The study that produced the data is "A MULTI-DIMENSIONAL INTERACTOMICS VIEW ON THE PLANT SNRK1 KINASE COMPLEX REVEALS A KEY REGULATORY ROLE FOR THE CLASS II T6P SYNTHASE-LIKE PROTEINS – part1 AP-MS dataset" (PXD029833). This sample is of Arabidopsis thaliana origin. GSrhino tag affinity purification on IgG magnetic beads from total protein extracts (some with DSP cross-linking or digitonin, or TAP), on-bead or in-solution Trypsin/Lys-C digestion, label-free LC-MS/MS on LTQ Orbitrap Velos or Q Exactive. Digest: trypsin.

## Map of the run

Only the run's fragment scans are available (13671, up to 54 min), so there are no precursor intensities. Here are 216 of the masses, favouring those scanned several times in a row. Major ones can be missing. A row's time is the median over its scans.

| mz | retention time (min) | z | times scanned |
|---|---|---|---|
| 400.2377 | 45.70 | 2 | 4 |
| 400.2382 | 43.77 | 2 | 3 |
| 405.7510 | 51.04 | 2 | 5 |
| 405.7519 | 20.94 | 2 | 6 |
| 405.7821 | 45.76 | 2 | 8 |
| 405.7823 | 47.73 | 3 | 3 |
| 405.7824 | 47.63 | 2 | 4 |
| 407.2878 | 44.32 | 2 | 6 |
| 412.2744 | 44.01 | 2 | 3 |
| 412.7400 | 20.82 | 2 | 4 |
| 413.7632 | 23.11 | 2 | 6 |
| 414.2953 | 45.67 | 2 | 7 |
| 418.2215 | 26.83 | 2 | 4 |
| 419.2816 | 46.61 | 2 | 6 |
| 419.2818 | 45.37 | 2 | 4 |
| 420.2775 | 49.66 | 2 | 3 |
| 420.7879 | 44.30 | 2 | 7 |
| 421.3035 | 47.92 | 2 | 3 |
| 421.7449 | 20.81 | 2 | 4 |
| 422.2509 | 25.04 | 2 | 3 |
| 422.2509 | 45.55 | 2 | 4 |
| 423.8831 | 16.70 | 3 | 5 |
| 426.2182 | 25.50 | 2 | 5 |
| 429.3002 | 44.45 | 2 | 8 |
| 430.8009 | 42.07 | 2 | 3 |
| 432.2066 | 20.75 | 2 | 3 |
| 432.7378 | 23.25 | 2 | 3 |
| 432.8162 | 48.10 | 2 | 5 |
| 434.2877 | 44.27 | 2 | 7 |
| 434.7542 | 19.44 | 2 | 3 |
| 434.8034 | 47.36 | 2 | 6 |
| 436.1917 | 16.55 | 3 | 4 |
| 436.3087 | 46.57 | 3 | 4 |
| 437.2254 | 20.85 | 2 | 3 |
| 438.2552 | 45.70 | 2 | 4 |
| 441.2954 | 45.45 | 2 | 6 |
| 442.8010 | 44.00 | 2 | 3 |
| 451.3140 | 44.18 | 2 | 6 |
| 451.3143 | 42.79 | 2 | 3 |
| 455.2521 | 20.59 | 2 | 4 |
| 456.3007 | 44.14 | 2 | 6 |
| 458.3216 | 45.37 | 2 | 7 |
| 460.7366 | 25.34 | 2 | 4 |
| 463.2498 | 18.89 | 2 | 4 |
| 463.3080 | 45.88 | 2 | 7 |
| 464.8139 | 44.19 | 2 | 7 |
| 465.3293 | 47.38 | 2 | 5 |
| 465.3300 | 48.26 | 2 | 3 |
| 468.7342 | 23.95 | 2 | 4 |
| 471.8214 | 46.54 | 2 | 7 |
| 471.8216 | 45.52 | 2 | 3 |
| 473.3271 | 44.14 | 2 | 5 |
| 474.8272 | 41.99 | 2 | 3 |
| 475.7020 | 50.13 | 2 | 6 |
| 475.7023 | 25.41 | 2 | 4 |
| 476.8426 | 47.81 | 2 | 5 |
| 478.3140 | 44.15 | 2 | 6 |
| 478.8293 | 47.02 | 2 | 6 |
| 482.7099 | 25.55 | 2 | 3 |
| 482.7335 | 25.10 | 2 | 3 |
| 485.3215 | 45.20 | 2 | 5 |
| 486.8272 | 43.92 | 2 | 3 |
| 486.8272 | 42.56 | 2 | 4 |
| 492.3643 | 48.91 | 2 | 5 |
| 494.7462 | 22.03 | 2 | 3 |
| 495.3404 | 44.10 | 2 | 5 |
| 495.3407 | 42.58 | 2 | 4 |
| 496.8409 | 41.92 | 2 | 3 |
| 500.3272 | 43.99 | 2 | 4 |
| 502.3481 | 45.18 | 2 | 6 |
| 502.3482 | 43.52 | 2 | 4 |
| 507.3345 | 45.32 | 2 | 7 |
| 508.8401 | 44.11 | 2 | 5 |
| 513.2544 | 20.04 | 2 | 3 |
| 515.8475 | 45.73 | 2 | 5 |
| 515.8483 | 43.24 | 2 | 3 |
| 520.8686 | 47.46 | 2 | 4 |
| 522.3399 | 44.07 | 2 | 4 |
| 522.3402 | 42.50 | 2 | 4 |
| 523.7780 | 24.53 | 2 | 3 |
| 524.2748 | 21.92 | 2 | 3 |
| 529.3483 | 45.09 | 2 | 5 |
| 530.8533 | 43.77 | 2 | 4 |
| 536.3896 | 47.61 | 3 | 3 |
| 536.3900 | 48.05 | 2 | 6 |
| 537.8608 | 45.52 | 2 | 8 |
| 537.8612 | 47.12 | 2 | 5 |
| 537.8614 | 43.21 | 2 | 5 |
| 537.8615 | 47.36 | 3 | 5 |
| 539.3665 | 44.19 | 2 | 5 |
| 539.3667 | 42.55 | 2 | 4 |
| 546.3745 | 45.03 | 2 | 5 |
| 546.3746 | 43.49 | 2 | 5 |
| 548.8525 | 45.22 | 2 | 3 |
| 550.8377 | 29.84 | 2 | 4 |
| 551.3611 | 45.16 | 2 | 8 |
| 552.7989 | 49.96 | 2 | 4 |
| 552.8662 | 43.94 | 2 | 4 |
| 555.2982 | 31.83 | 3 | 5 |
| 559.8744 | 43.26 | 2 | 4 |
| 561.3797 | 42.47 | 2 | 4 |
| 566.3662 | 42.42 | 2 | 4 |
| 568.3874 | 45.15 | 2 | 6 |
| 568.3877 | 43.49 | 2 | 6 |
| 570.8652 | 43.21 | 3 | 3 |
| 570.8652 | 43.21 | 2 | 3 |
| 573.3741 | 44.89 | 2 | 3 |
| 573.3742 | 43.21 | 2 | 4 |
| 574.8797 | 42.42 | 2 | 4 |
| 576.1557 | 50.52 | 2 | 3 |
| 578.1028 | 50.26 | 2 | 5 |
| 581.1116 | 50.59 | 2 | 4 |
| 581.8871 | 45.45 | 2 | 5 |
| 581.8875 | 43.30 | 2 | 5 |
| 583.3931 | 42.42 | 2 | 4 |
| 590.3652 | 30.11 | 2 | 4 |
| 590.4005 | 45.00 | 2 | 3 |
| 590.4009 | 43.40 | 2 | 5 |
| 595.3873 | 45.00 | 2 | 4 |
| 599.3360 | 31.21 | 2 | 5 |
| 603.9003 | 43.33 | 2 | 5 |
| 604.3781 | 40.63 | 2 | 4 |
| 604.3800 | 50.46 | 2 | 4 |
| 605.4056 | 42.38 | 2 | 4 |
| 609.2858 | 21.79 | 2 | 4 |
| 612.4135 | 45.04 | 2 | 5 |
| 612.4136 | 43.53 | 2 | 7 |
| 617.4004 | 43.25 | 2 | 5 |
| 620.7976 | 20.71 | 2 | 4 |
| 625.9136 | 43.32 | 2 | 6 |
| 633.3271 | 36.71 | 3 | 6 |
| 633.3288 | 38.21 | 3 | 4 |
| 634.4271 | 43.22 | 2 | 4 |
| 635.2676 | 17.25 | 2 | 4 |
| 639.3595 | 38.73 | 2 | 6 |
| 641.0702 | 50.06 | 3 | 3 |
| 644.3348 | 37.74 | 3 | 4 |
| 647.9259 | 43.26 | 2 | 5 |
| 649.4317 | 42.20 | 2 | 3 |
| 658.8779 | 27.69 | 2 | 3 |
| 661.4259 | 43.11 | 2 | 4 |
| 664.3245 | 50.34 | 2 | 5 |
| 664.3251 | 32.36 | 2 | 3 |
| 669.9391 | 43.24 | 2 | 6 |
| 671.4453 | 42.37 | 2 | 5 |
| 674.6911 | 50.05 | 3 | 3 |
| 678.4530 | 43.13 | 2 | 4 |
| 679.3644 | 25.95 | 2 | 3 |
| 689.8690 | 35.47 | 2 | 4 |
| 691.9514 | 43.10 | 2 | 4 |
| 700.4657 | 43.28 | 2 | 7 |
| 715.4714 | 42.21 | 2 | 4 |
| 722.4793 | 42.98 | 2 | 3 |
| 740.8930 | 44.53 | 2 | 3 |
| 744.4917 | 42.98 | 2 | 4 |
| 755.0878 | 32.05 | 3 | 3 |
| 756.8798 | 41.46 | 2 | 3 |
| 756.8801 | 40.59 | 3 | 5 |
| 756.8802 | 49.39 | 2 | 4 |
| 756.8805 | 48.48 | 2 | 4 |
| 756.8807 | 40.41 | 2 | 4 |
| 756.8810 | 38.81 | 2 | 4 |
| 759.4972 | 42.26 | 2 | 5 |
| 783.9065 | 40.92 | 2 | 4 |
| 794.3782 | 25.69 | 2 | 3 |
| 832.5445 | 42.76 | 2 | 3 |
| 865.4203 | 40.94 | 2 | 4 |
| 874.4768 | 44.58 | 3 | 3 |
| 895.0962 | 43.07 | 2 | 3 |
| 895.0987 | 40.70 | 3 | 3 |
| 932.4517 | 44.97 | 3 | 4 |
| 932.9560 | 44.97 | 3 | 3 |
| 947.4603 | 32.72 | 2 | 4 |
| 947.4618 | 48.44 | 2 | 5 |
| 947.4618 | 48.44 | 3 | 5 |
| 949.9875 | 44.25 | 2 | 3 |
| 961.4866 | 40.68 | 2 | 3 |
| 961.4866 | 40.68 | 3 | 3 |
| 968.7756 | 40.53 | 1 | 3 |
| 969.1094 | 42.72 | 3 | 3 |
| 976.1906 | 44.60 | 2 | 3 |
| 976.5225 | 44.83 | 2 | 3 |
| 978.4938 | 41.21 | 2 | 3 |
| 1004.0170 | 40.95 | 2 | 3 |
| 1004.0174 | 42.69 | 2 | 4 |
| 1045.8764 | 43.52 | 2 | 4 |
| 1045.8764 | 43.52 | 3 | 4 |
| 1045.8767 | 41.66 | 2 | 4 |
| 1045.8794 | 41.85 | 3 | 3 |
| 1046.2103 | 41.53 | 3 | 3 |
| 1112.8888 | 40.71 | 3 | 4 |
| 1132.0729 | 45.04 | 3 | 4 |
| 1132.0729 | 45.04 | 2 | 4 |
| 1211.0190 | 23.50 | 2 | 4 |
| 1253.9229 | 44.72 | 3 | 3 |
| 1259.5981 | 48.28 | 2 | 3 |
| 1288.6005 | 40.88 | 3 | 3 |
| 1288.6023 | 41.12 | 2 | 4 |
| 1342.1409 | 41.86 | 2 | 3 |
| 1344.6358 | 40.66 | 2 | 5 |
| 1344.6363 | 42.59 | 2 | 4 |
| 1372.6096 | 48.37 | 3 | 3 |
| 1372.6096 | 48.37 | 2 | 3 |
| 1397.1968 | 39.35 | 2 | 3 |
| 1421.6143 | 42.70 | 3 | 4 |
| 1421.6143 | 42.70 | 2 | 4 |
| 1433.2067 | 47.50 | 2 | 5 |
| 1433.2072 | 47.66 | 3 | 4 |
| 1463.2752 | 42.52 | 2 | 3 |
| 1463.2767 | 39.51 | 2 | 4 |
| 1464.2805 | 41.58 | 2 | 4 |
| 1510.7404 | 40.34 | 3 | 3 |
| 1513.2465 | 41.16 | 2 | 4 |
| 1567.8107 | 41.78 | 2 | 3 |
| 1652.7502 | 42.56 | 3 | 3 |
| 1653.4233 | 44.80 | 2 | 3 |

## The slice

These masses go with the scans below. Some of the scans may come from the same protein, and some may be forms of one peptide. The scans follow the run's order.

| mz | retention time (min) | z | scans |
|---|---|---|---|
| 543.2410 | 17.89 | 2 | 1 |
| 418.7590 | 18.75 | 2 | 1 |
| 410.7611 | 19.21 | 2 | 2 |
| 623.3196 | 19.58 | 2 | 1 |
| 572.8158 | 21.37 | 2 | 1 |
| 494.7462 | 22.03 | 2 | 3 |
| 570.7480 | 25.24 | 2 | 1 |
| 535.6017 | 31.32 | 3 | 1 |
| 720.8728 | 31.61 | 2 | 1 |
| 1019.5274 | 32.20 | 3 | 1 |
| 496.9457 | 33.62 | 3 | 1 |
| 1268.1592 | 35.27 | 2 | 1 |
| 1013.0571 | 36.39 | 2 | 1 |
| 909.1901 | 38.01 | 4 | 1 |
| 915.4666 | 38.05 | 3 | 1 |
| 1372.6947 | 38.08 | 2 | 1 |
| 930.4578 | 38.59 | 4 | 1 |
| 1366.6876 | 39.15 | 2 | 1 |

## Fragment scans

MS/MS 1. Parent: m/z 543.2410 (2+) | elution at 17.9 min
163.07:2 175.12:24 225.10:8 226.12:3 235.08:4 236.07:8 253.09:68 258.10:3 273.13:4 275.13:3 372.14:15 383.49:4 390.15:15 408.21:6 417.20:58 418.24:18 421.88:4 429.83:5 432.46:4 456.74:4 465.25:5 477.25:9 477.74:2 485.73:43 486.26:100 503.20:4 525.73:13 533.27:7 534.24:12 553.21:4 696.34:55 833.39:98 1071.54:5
Top hit: DHHYDKDR (prob. 99%)
Peak identities: 175.12 y1, 225.10 a2, 235.08 b2-H2O, 253.09 b2, 275.13 int HH, 372.14 b3-H2O, 390.15 b3, 417.20 y6²⁺, 418.24 y3, 485.73 y7²⁺, 533.27 y4, 534.24 prec-H2O²⁺, 696.34 y5, 833.39 y6

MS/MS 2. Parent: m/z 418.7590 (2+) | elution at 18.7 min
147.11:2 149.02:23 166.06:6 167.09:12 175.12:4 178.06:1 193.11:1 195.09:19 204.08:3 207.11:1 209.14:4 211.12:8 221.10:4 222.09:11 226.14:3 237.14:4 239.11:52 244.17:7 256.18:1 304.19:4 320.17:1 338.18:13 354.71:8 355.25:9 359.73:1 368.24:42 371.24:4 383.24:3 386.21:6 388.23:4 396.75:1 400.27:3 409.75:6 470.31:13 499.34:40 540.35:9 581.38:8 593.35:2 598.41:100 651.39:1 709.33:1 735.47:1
Top hit: THVVRPK (prob. 99%)
Peak identities: 147.11 y1, 209.14 int HV-CO, 211.12 a2, 221.10 b2-H2O, 237.14 int HV, 239.11 b2, 244.17 y2, 256.18 int VR, 320.17 b3-H2O, 338.18 b3, 355.25 int VVR, 359.73 y6-NH3²⁺, 368.24 y6²⁺, 383.24 y3-NH3, 400.27 y3, 409.75 prec-H2O²⁺, 499.34 y4, 581.38 y5-NH3, 593.35 b5, 598.41 y5, 735.47 y6

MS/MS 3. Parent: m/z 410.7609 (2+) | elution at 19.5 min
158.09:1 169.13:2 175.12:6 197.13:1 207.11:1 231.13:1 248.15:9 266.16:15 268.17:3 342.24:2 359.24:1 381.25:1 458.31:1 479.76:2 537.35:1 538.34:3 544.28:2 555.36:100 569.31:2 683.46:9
Top hit: HKPVAIR (prob. 99%)
Peak identities: 158.09 y1-NH3, 169.13 int PV-CO, 175.12 y1, 197.13 int PV, 248.15 b2-H2O, 266.16 b2, 268.17 int PVA, 342.24 y6²⁺, 359.24 y3, 381.25 int PVAI, 458.31 y4, 538.34 y5-NH3, 555.36 y5, 683.46 y6

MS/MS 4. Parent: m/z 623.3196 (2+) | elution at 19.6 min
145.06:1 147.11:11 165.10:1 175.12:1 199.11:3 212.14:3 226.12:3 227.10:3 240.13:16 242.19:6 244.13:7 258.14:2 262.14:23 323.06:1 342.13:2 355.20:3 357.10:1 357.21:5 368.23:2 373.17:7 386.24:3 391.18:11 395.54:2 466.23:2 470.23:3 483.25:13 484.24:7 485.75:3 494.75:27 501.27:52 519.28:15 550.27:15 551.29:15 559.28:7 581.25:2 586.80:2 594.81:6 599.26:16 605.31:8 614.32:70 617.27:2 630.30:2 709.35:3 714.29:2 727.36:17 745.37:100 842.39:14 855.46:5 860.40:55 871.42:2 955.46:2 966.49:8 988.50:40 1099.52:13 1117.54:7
Top hit: GSIKDPEKEDK (prob. 99%)
Peak identities: 145.06 b2, 147.11 y1, 199.11 int PE-CO, 227.10 int PE, 240.13 b3-H2O, 242.19 int IK, 244.13 y2-H2O, 258.14 b3, 262.14 y2, 342.13 int DPE, 355.20 int PEK, 368.23 b4-H2O, 373.17 y3-H2O, 386.24 b4, 391.18 y3, 470.23 int KDPE, 483.25 b5-H2O, 484.24 b5-NH3, 485.75 y8-H2O²⁺, 494.75 y8²⁺, 501.27 b5, 519.28 y4, 550.27 b10²⁺, 551.29 y9²⁺, 594.81 y10²⁺, 599.26 int PEKED, 614.32 prec-H2O²⁺, 630.30 y5-H2O, 709.35 b7-H2O, 727.36 b7, 745.37 y6, 842.39 y7-H2O, 855.46 b8, 860.40 y7, 966.49 b9-H2O, 988.50 y8, 1099.52 b10

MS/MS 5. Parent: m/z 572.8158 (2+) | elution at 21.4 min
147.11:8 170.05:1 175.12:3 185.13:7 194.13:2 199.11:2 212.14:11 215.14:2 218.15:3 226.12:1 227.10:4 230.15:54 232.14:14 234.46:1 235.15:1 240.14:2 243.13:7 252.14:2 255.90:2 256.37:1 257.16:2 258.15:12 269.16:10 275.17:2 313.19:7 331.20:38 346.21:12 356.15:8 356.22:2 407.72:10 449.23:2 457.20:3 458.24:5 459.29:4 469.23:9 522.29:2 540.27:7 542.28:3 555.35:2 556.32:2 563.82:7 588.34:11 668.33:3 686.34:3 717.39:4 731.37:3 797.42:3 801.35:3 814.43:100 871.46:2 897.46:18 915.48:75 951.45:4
Top hit: TKTPEEIAQK (prob. 99%)
Peak identities: 147.11 y1, 185.13 int IA, 199.11 int TP, 212.14 b2-H2O, 215.14 int EI-CO, 227.10 int PE, 230.15 b2, 243.13 int EI, 257.16 y2-H2O, 258.15 y2-NH3, 275.17 y2, 313.19 b3-H2O, 331.20 b3, 346.21 y3, 356.15 int PEE, 407.72 y7²⁺, 449.23 y8-H2O²⁺, 457.20 int TPEE, 458.24 y8²⁺, 459.29 y4, 469.23 int PEEI, 522.29 y9²⁺, 540.27 b5-NH3, 588.34 y5, 668.33 b6-H2O, 686.34 b6, 717.39 y6, 814.43 y7, 897.46 y8-H2O, 915.48 y8

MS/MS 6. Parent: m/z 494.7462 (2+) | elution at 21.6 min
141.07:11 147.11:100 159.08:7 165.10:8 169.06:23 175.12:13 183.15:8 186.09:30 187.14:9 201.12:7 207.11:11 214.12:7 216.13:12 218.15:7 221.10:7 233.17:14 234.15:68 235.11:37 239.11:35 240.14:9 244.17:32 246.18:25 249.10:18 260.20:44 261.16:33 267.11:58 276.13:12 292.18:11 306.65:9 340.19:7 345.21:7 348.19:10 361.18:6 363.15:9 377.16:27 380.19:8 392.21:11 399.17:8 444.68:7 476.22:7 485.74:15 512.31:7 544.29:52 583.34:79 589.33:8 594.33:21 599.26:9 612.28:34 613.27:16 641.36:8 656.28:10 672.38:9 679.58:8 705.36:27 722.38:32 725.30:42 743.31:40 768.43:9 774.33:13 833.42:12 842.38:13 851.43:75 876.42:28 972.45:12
Top hit: HEQGFGSVK (prob. 99%)
Peak identities: 147.11 y1, 186.09 int QG, 239.11 a2, 246.18 y2, 267.11 b2, 363.15 b7-H2O²⁺, 377.16 b3-H2O, 485.74 prec-H2O²⁺, 594.33 y6, 599.26 b5, 656.28 b6, 705.36 y7-NH3, 722.38 y7, 725.30 b7-H2O, 743.31 b7, 833.42 y8-H2O, 842.38 b8, 851.43 y8

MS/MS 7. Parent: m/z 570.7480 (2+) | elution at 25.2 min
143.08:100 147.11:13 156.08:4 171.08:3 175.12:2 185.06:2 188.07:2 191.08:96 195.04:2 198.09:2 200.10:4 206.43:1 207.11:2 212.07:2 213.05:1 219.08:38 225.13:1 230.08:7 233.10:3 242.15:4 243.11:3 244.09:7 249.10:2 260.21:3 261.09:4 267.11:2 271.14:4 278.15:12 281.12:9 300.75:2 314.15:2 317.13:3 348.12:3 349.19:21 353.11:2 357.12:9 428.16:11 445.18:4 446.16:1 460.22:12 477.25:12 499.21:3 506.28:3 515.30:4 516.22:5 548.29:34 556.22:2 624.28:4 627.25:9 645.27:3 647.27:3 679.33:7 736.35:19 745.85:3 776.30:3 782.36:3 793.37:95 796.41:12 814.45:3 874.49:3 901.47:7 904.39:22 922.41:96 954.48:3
Top hit: SMEGGMAQAMK (prob. 99%)
Peak identities: 147.11 y1, 191.08 a2, 200.10 int AQ, 219.08 b2, 233.10 int ME-CO, 244.09 int EGG, 261.09 int ME, 271.14 int AQA, 278.15 y2, 317.13 int GGMA, 348.12 b3, 349.19 y3, 460.22 y4-NH3, 477.25 y4, 548.29 y5, 679.33 y6, 736.35 y7, 793.37 y8, 904.39 y9-H2O, 922.41 y9

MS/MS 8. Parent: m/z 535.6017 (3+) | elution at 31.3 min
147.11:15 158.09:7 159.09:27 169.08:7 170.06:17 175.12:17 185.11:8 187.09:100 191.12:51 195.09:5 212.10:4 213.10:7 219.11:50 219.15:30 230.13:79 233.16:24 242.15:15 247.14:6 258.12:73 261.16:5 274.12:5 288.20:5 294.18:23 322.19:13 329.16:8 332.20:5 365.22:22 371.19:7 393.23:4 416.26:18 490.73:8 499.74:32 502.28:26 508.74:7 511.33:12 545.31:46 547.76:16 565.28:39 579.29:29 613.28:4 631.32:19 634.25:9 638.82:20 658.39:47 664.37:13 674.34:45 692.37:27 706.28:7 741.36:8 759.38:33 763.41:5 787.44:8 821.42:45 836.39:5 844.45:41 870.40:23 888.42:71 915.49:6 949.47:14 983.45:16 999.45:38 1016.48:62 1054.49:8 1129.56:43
Top hit: AWAFLQEQEHAFK (prob. 99%)
Peak identities: 147.11 y1, 159.09 immonium W, 191.12 int AF-CO, 219.11 int AF, 230.13 a2, 233.16 int FL-CO, 242.15 int LQ, 258.12 b2, 261.16 int FL, 294.18 y2, 329.16 b3, 332.20 int AFL, 365.22 y3, 371.19 int LQE, 499.74 y8-H2O²⁺, 502.28 y4, 508.74 y8²⁺, 565.28 y9²⁺, 631.32 y5, 638.82 y10²⁺, 674.34 y11²⁺, 759.38 y6, 888.42 y7, 999.45 y8-NH3, 1016.48 y8, 1129.56 y9

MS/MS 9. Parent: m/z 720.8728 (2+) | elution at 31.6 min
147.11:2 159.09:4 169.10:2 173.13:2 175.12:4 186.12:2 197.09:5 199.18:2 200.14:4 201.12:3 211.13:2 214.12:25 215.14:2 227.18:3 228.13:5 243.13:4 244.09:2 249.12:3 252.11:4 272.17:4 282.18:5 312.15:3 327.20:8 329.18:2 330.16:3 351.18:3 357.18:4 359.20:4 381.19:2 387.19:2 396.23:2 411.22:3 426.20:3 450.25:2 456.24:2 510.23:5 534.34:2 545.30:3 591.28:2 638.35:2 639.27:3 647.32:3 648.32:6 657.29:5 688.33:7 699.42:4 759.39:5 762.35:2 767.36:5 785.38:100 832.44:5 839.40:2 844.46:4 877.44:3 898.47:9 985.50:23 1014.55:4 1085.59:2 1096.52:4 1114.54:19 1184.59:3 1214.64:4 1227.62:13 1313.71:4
Top hit: VNLESLPPWEEK (prob. 99%)
Peak identities: 147.11 y1, 173.13 int SL-CO, 186.12 a2, 197.09 b2-NH3, 200.14 int NL-CO, 201.12 int SL, 214.12 b2, 228.13 int NL, 243.13 int LE, 312.15 int LES-H2O, 327.20 b3, 330.16 int LES, 357.18 int NLE, 387.19 y3-H2O, 456.24 b4, 510.23 int PPWE, 591.28 y4, 638.35 b6-H2O, 688.33 y5, 767.36 y6-H2O, 785.38 y6, 898.47 y7, 985.50 y8, 1096.52 y9-H2O, 1114.54 y9, 1227.62 y10

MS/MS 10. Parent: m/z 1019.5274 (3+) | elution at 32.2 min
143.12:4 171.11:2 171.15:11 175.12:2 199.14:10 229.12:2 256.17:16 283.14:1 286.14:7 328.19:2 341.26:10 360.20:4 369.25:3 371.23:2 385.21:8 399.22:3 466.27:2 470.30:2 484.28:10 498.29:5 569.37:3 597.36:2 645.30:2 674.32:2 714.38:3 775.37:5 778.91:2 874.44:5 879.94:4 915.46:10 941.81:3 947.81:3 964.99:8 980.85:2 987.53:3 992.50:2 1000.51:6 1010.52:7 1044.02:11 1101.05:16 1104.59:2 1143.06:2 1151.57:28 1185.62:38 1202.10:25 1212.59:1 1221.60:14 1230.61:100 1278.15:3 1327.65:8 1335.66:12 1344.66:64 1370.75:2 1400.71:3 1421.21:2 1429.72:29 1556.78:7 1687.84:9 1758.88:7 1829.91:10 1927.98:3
Top hit: VVGIDLGTTNSAVAAMEGGKPTIVTNAEGQR (prob. 99%)
Peak identities: 143.12 int GI-CO, 171.11 int GI, 171.15 a2, 175.12 y1, 199.14 b2, 229.12 int ID, 256.17 b3, 286.14 int GID, 341.26 a4, 360.20 y3, 369.25 b4, 385.21 int VGID, 399.22 int GIDL, 466.27 b5-H2O, 484.28 b5, 569.37 a6, 597.36 b6, 674.32 y6, 714.38 y14²⁺, 775.37 y7, 778.91 y15²⁺, 874.44 y8, 879.94 y17²⁺, 915.46 y18²⁺, 964.99 y19²⁺, 987.53 y9, 1000.51 y20²⁺, 1044.02 y21²⁺, 1101.05 y22²⁺, 1143.06 y23-NH3²⁺, 1151.57 y23²⁺, 1185.62 y11, 1202.10 y24²⁺, 1221.60 y25-H2O²⁺, 1230.61 y25²⁺, 1278.15 y26-H2O²⁺, 1335.66 y27-H2O²⁺, 1344.66 y27²⁺, 1370.75 y13, 1421.21 y29-NH3²⁺, 1429.72 y29²⁺, 1556.78 y15, 1687.84 y16, 1758.88 y17, 1829.91 y18

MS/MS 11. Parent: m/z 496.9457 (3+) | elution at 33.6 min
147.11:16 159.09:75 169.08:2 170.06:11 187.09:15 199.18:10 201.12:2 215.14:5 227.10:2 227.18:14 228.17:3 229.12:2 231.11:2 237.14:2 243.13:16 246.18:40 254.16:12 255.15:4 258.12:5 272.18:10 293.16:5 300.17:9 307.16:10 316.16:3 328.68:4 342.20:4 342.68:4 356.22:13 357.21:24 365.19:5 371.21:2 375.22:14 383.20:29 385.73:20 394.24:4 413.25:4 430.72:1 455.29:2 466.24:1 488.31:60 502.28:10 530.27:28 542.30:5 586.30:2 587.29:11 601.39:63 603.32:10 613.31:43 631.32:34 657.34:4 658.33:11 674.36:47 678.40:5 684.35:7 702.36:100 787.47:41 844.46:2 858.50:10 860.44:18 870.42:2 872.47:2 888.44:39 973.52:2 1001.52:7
Top hit: RPEFTAWLLEVK (prob. 99%)
Peak identities: 147.11 y1, 159.09 immonium W, 199.18 int LL-CO, 201.12 int EV-CO, 215.14 int LE-CO, 227.10 int PE, 227.18 int LL, 228.17 y2-H2O, 229.12 int EV, 237.14 b2-NH3, 243.13 int LE, 246.18 y2, 254.16 b2, 258.12 int AW, 272.18 int WL-CO, 300.17 int WL, 307.16 b5-H2O²⁺, 316.16 b5²⁺, 342.20 int LEV, 342.68 b6-H2O²⁺, 356.22 int LLE, 357.21 y3-H2O, 365.19 b3-H2O, 371.21 int AWL, 375.22 y3, 383.20 b3, 385.73 y6-NH3²⁺, 394.24 y6²⁺, 413.25 int WLL, 455.29 int LLEV, 488.31 y4, 502.28 a4, 530.27 b4, 542.30 int WLLE, 601.39 y5, 603.32 a5, 613.31 b5-H2O, 631.32 b5, 674.36 a6, 684.35 b6-H2O, 702.36 b6, 787.47 y6, 858.50 y7, 860.44 a7, 870.42 b7-H2O, 888.44 b7, 973.52 a8, 1001.52 b8

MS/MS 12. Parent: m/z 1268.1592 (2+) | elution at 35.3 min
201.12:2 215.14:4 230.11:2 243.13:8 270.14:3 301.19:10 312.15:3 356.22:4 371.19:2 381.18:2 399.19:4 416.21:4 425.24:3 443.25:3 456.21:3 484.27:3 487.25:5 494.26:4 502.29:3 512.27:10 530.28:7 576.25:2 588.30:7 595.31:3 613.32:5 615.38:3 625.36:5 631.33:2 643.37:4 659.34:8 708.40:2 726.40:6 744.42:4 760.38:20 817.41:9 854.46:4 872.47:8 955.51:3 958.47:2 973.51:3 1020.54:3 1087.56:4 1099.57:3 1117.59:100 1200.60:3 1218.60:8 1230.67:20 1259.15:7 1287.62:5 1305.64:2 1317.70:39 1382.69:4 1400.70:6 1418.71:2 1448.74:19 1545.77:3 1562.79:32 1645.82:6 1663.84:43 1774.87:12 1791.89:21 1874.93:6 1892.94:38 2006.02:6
Top hit: IELSSLTQTNMSLPFITATADGPK (prob. 99%)
Peak identities: 201.12 int LS, 215.14 a2, 230.11 int TQ, 243.13 b2, 301.19 y3, 356.22 b3, 399.19 y4-NH3, 416.21 y4, 425.24 b4-H2O, 443.25 b4, 487.25 y5, 502.29 a5, 512.27 b5-H2O, 530.28 b5, 588.30 y6, 625.36 b6-H2O, 643.37 b6, 659.34 y7, 726.40 b7-H2O, 744.42 b7, 760.38 y8, 854.46 b8-H2O, 872.47 b8, 955.51 b9-H2O, 973.51 b9, 1020.54 y10, 1087.56 b10, 1117.59 y11, 1200.60 b11-H2O, 1218.60 b11, 1230.67 y12, 1259.15 prec-H2O²⁺, 1287.62 b12-H2O, 1305.64 b12, 1317.70 y13, 1400.70 b13-H2O, 1418.71 b13, 1448.74 y14, 1545.77 y15-NH3, 1562.79 y15, 1645.82 b15-NH3, 1663.84 y16, 1774.87 y17-NH3, 1791.89 y17, 1874.93 y18-H2O, 1892.94 y18, 2006.02 y19

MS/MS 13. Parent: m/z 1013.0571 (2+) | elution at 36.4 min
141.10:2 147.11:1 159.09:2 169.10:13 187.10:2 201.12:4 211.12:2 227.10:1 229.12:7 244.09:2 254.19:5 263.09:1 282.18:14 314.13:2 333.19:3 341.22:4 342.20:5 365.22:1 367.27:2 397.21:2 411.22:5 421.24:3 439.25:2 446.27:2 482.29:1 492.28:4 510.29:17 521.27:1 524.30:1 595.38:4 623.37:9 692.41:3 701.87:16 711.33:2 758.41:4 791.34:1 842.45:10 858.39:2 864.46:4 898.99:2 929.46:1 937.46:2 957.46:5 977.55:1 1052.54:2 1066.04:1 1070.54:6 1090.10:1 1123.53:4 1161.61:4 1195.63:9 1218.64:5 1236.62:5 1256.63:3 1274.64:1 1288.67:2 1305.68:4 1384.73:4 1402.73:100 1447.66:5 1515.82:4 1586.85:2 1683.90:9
Top hit: EVLPAIPSGPSLGDFVLWK (prob. 99%)
Peak identities: 141.10 int PA-CO, 147.11 y1, 159.09 immonium W, 169.10 int PA, 201.12 a2, 229.12 b2, 282.18 int LPA, 333.19 y2, 342.20 b3, 421.24 b4-H2O, 439.25 b4, 446.27 y3, 482.29 a5, 492.28 b5-H2O, 510.29 b5, 595.38 a6, 623.37 b6, 692.41 y5, 701.87 y13²⁺, 758.41 y14²⁺, 842.45 y16²⁺, 864.46 y7, 898.99 y17²⁺, 977.55 y8, 1161.61 y10, 1218.64 y11, 1305.68 y12, 1384.73 y13-H2O, 1402.73 y13, 1515.82 y14, 1586.85 y15, 1683.90 y16

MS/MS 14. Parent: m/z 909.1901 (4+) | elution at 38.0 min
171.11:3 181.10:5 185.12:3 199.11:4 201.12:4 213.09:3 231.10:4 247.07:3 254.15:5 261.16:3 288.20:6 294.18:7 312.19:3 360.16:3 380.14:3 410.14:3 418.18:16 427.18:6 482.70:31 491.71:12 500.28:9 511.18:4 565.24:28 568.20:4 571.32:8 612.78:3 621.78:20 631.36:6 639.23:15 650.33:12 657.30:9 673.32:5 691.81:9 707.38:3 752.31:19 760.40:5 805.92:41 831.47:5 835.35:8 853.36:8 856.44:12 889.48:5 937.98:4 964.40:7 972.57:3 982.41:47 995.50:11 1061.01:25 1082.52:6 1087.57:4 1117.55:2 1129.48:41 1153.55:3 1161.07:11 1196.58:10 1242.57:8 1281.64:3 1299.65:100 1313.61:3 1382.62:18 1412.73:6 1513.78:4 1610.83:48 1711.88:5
Top hit: HEDDAALTEFLASLMDYTPTIPDDLVEHYLAK (prob. 99%)
Peak identities: 171.11 int TP-CO, 181.10 int TP-H2O, 199.11 int TP, 201.12 y2-NH3, 213.09 int PD, 231.10 int TE, 247.07 int MD, 261.16 int FL, 294.18 int PTI-H2O, 312.19 int PTI, 360.16 int LMD, 380.14 int DYT, 410.14 int MDY, 418.18 b8-H2O²⁺, 427.18 b8²⁺, 482.70 b9-H2O²⁺, 491.71 b9²⁺, 511.18 int MDYT, 565.24 b10²⁺, 568.20 b5, 612.78 b11-H2O²⁺, 621.78 b11²⁺, 631.36 y5, 639.23 b6, 650.33 y11²⁺, 657.30 b12²⁺, 691.81 b13-H2O²⁺, 752.31 b7, 760.40 y6, 805.92 y14²⁺, 835.35 b8-H2O, 853.36 b8, 856.44 y15²⁺, 937.98 y16²⁺, 964.40 b9-H2O, 982.41 b9, 995.50 y17²⁺, 1061.01 y18²⁺, 1087.57 y9, 1117.55 y19²⁺, 1129.48 b10, 1161.07 y20²⁺, 1196.58 y21²⁺, 1242.57 b11, 1281.64 y11-H2O, 1299.65 y11, 1313.61 b12, 1382.62 b13-H2O, 1412.73 y12, 1513.78 y13, 1610.83 y14, 1711.88 y15

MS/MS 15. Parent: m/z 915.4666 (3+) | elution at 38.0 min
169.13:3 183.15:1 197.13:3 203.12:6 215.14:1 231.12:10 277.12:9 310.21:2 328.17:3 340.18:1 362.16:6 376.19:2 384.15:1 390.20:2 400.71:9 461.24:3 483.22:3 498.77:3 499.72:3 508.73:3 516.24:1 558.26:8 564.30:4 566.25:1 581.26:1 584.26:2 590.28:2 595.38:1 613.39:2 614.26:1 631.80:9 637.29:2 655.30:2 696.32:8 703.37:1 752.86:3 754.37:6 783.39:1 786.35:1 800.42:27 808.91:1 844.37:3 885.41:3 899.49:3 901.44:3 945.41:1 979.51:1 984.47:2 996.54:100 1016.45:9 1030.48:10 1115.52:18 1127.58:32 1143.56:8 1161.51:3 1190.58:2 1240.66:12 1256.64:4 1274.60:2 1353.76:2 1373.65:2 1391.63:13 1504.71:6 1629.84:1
Top hit: MVMPGDNVTAVFELIMPVPLETGQR (prob. 99%)
Peak identities: 169.13 int PV-CO, 197.13 int PV, 203.12 a2, 231.12 b2, 277.12 int FE, 310.21 int VPL, 328.17 int VMP, 340.18 int PLE, 362.16 b3, 376.19 int VFE, 384.15 int PGDN, 390.20 int FEL, 400.71 y7²⁺, 461.24 y4, 483.22 int PGDNV, 498.77 y9²⁺, 564.30 y10²⁺, 584.26 int PGDNVT, 590.28 y5, 703.37 y6, 783.39 y7-NH3, 800.42 y7, 844.37 b8, 899.49 y8, 945.41 b9, 979.51 y9-NH3, 996.54 y9, 1016.45 b10, 1115.52 b11, 1127.58 y10, 1240.66 y11, 1391.63 b13, 1504.71 b14

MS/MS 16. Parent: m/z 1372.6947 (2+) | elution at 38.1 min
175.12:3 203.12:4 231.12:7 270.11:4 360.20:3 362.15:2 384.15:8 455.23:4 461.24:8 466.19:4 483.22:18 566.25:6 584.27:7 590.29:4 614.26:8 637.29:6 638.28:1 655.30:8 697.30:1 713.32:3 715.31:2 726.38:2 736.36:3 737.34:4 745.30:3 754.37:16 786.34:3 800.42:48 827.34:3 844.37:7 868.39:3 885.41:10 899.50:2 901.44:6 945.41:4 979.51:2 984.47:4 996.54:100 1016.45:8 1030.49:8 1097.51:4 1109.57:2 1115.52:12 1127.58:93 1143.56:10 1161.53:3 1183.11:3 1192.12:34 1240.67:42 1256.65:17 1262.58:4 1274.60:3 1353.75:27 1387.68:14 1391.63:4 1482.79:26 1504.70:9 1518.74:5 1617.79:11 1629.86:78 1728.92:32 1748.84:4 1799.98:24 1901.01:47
The same neutral mass as scan 15, at another charge and at about the same time. Shared peaks include scan 15's b14, y4, y5, y7, y8, y9, y10 and y11.
Top hit: MVMPGDNVTAVFELIMPVPLETGQR (prob. 99%)
Peak identities: 175.12 y1, 203.12 a2, 231.12 b2, 270.11 int PGD, 360.20 y3, 362.15 b3, 384.15 int PGDN, 461.24 y4, 483.22 int PGDNV, 584.27 int PGDNVT, 590.29 y5, 745.30 b7, 800.42 y7, 827.34 b8-NH3, 844.37 b8, 899.50 y8, 945.41 b9, 979.51 y9-NH3, 996.54 y9, 1016.45 b10, 1097.51 b11-H2O, 1109.57 y10-H2O, 1115.52 b11, 1127.58 y10, 1183.11 y22-H2O²⁺, 1192.12 y22²⁺, 1240.67 y11, 1262.58 b12, 1353.75 y12, 1391.63 b13, 1482.79 y13, 1504.70 b14, 1617.79 b15, 1629.86 y14, 1728.92 y15, 1748.84 b16, 1799.98 y16, 1901.01 y17

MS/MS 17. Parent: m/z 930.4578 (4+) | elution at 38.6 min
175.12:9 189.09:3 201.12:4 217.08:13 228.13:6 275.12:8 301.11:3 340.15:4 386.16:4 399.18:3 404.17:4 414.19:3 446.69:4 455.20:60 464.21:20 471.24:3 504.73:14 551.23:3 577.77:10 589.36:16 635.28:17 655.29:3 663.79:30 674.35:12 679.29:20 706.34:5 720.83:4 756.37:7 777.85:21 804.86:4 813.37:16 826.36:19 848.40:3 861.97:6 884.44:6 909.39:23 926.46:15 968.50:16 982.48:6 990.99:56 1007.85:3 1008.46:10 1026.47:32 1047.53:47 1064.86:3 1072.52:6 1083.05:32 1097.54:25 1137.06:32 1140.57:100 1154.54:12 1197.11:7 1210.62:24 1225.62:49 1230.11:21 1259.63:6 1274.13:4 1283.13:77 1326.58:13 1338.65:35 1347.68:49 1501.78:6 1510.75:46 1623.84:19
Top hit: HHEFQFTVQDGIDAIEEVIYHIETYDVTTIR (prob. 99%)
Peak identities: 175.12 y1, 201.12 int TV, 228.13 int VQ, 275.12 b2, 301.11 int QDG, 340.15 b5²⁺, 386.16 b3-H2O, 404.17 b3, 455.20 b7-H2O²⁺, 464.21 b7²⁺, 471.24 int IEEV, 504.73 b8-H2O²⁺, 551.23 b4, 577.77 b9²⁺, 589.36 y5, 635.28 b10²⁺, 655.29 b11-NH3²⁺, 663.79 b11²⁺, 674.35 y11²⁺, 679.29 b5, 777.85 b13²⁺, 804.86 b14-NH3²⁺, 813.37 b14²⁺, 826.36 b6, 909.39 b7-H2O, 926.46 y15²⁺, 968.50 y8, 982.48 y16-NH3²⁺, 990.99 y16²⁺, 1008.46 b8-H2O, 1026.47 b8, 1047.53 y17²⁺, 1083.05 y18²⁺, 1097.54 y9, 1140.57 y19²⁺, 1154.54 b9, 1197.11 y20²⁺, 1210.62 y10, 1225.62 y21²⁺, 1274.13 y22-H2O²⁺, 1283.13 y22²⁺, 1326.58 b11, 1338.65 y23-NH3²⁺, 1347.68 y11, 1510.75 y12, 1623.84 y13

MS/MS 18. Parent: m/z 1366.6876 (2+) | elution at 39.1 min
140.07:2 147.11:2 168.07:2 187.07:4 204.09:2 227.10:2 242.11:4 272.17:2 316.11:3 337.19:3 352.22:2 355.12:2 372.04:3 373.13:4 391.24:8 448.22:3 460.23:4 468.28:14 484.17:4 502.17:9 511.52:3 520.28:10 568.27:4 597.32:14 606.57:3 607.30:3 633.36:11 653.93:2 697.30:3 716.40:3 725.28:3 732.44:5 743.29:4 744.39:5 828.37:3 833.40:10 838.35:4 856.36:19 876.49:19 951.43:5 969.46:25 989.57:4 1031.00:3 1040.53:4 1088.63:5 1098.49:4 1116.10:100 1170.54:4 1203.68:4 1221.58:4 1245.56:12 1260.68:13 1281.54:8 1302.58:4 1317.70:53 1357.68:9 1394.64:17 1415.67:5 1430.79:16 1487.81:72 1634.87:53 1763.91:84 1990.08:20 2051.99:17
Top hit: EGGEEPGSLIEFGLGGDVLGSVLEMIK (prob. 99%)
Peak identities: 147.11 y1, 187.07 b2, 227.10 int EP, 242.11 int PGS, 316.11 int GEE, 355.12 b4-H2O, 373.13 b4, 391.24 y3, 468.28 int PGSLI, 484.17 b5-H2O, 502.17 b5, 520.28 y4, 597.32 int PGSLIE, 633.36 y5, 732.44 y6, 743.29 b8, 828.37 a9, 838.35 b9-H2O, 856.36 b9, 876.49 y8, 951.43 b10-H2O, 969.46 b10, 989.57 y9, 1088.63 y10, 1098.49 b11, 1116.10 y22²⁺, 1245.56 b12, 1260.68 y12, 1302.58 b13, 1317.70 y13, 1357.68 prec-H2O²⁺, 1415.67 b14, 1430.79 y14, 1487.81 y15, 1634.87 y16, 1763.91 y17, 1990.08 y19

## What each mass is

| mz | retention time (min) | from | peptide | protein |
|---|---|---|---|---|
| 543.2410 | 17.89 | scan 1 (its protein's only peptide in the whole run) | DHHYDKDR | TAF15 (rests on one peptide) |
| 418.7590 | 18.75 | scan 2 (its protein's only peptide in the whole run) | THVVRPK | Phospholipase/carboxylesterase/thioesterase domain-containing protein (A0A5S9Y6D6) (rests on one peptide) |
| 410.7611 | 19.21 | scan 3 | HKPVAIR | hypothetical protein (A0A7G2E4G7) |
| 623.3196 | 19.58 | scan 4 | GSIKDPEKEDK | At2g38610 |
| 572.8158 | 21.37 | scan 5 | TKTPEEIAQK | hypothetical protein (A0A7G2E4G7) |
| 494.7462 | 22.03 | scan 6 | HEQGFGSVK | At3g52120 |
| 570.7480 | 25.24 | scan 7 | SMEGGMAQAMK | MGN6.19 |
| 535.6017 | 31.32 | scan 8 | AWAFLQEQEHAFK | hypothetical protein (A0A7G2E4G7) |
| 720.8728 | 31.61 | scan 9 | VNLESLPPWEEK | MGN6.19 |
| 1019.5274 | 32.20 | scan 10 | VVGIDLGTTNSAVAAMEGGKPTIVTNAEGQR | HSP70-6 (or a close relative) |
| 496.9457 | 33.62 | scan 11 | RPEFTAWLLEVK | MGN6.19 |
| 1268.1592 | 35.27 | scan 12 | IELSSLTQTNMSLPFITATADGPK | HSP70-6 (or a close relative) |
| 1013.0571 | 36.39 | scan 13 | EVLPAIPSGPSLGDFVLWK | EXA1 |
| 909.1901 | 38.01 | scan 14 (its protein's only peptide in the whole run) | HEDDAALTEFLASLMDYTPTIPDDLVEHYLAK | TAF10 (rests on one peptide) |
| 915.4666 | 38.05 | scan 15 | MVMPGDNVTAVFELIMPVPLETGQR | TUFA |
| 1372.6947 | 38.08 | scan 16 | MVMPGDNVTAVFELIMPVPLETGQR | TUFA |
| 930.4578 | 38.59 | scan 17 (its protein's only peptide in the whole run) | HHEFQFTVQDGIDAIEEVIYHIETYDVTTIR | ASN2 (rests on one peptide) |
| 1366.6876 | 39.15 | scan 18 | EGGEEPGSLIEFGLGGDVLGSVLEMIK | EIF4G |

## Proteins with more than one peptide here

- Scans 3, 5 and 8: 3 peptides of hypothetical protein (AT9943_LOCUS5020, A0A7G2E4G7). These scans cover residues 273-282, 800-806 and 878-890 of its 906 residues.
- Scans 7, 9 and 11: 3 peptides of Nucleic acid-binding protein (MGN6.19, F4JXC2). These scans cover residues 205-216, 218-229 and 307-317 of its 351 residues.
- Scans 10 and 12: 2 peptides of Heat shock 70 kDa protein 6, chloroplastic (HSP70-6, Q9STW6). These scans cover residues 80-110 and 342-365 of its 718 residues. Each could also come from a close relative.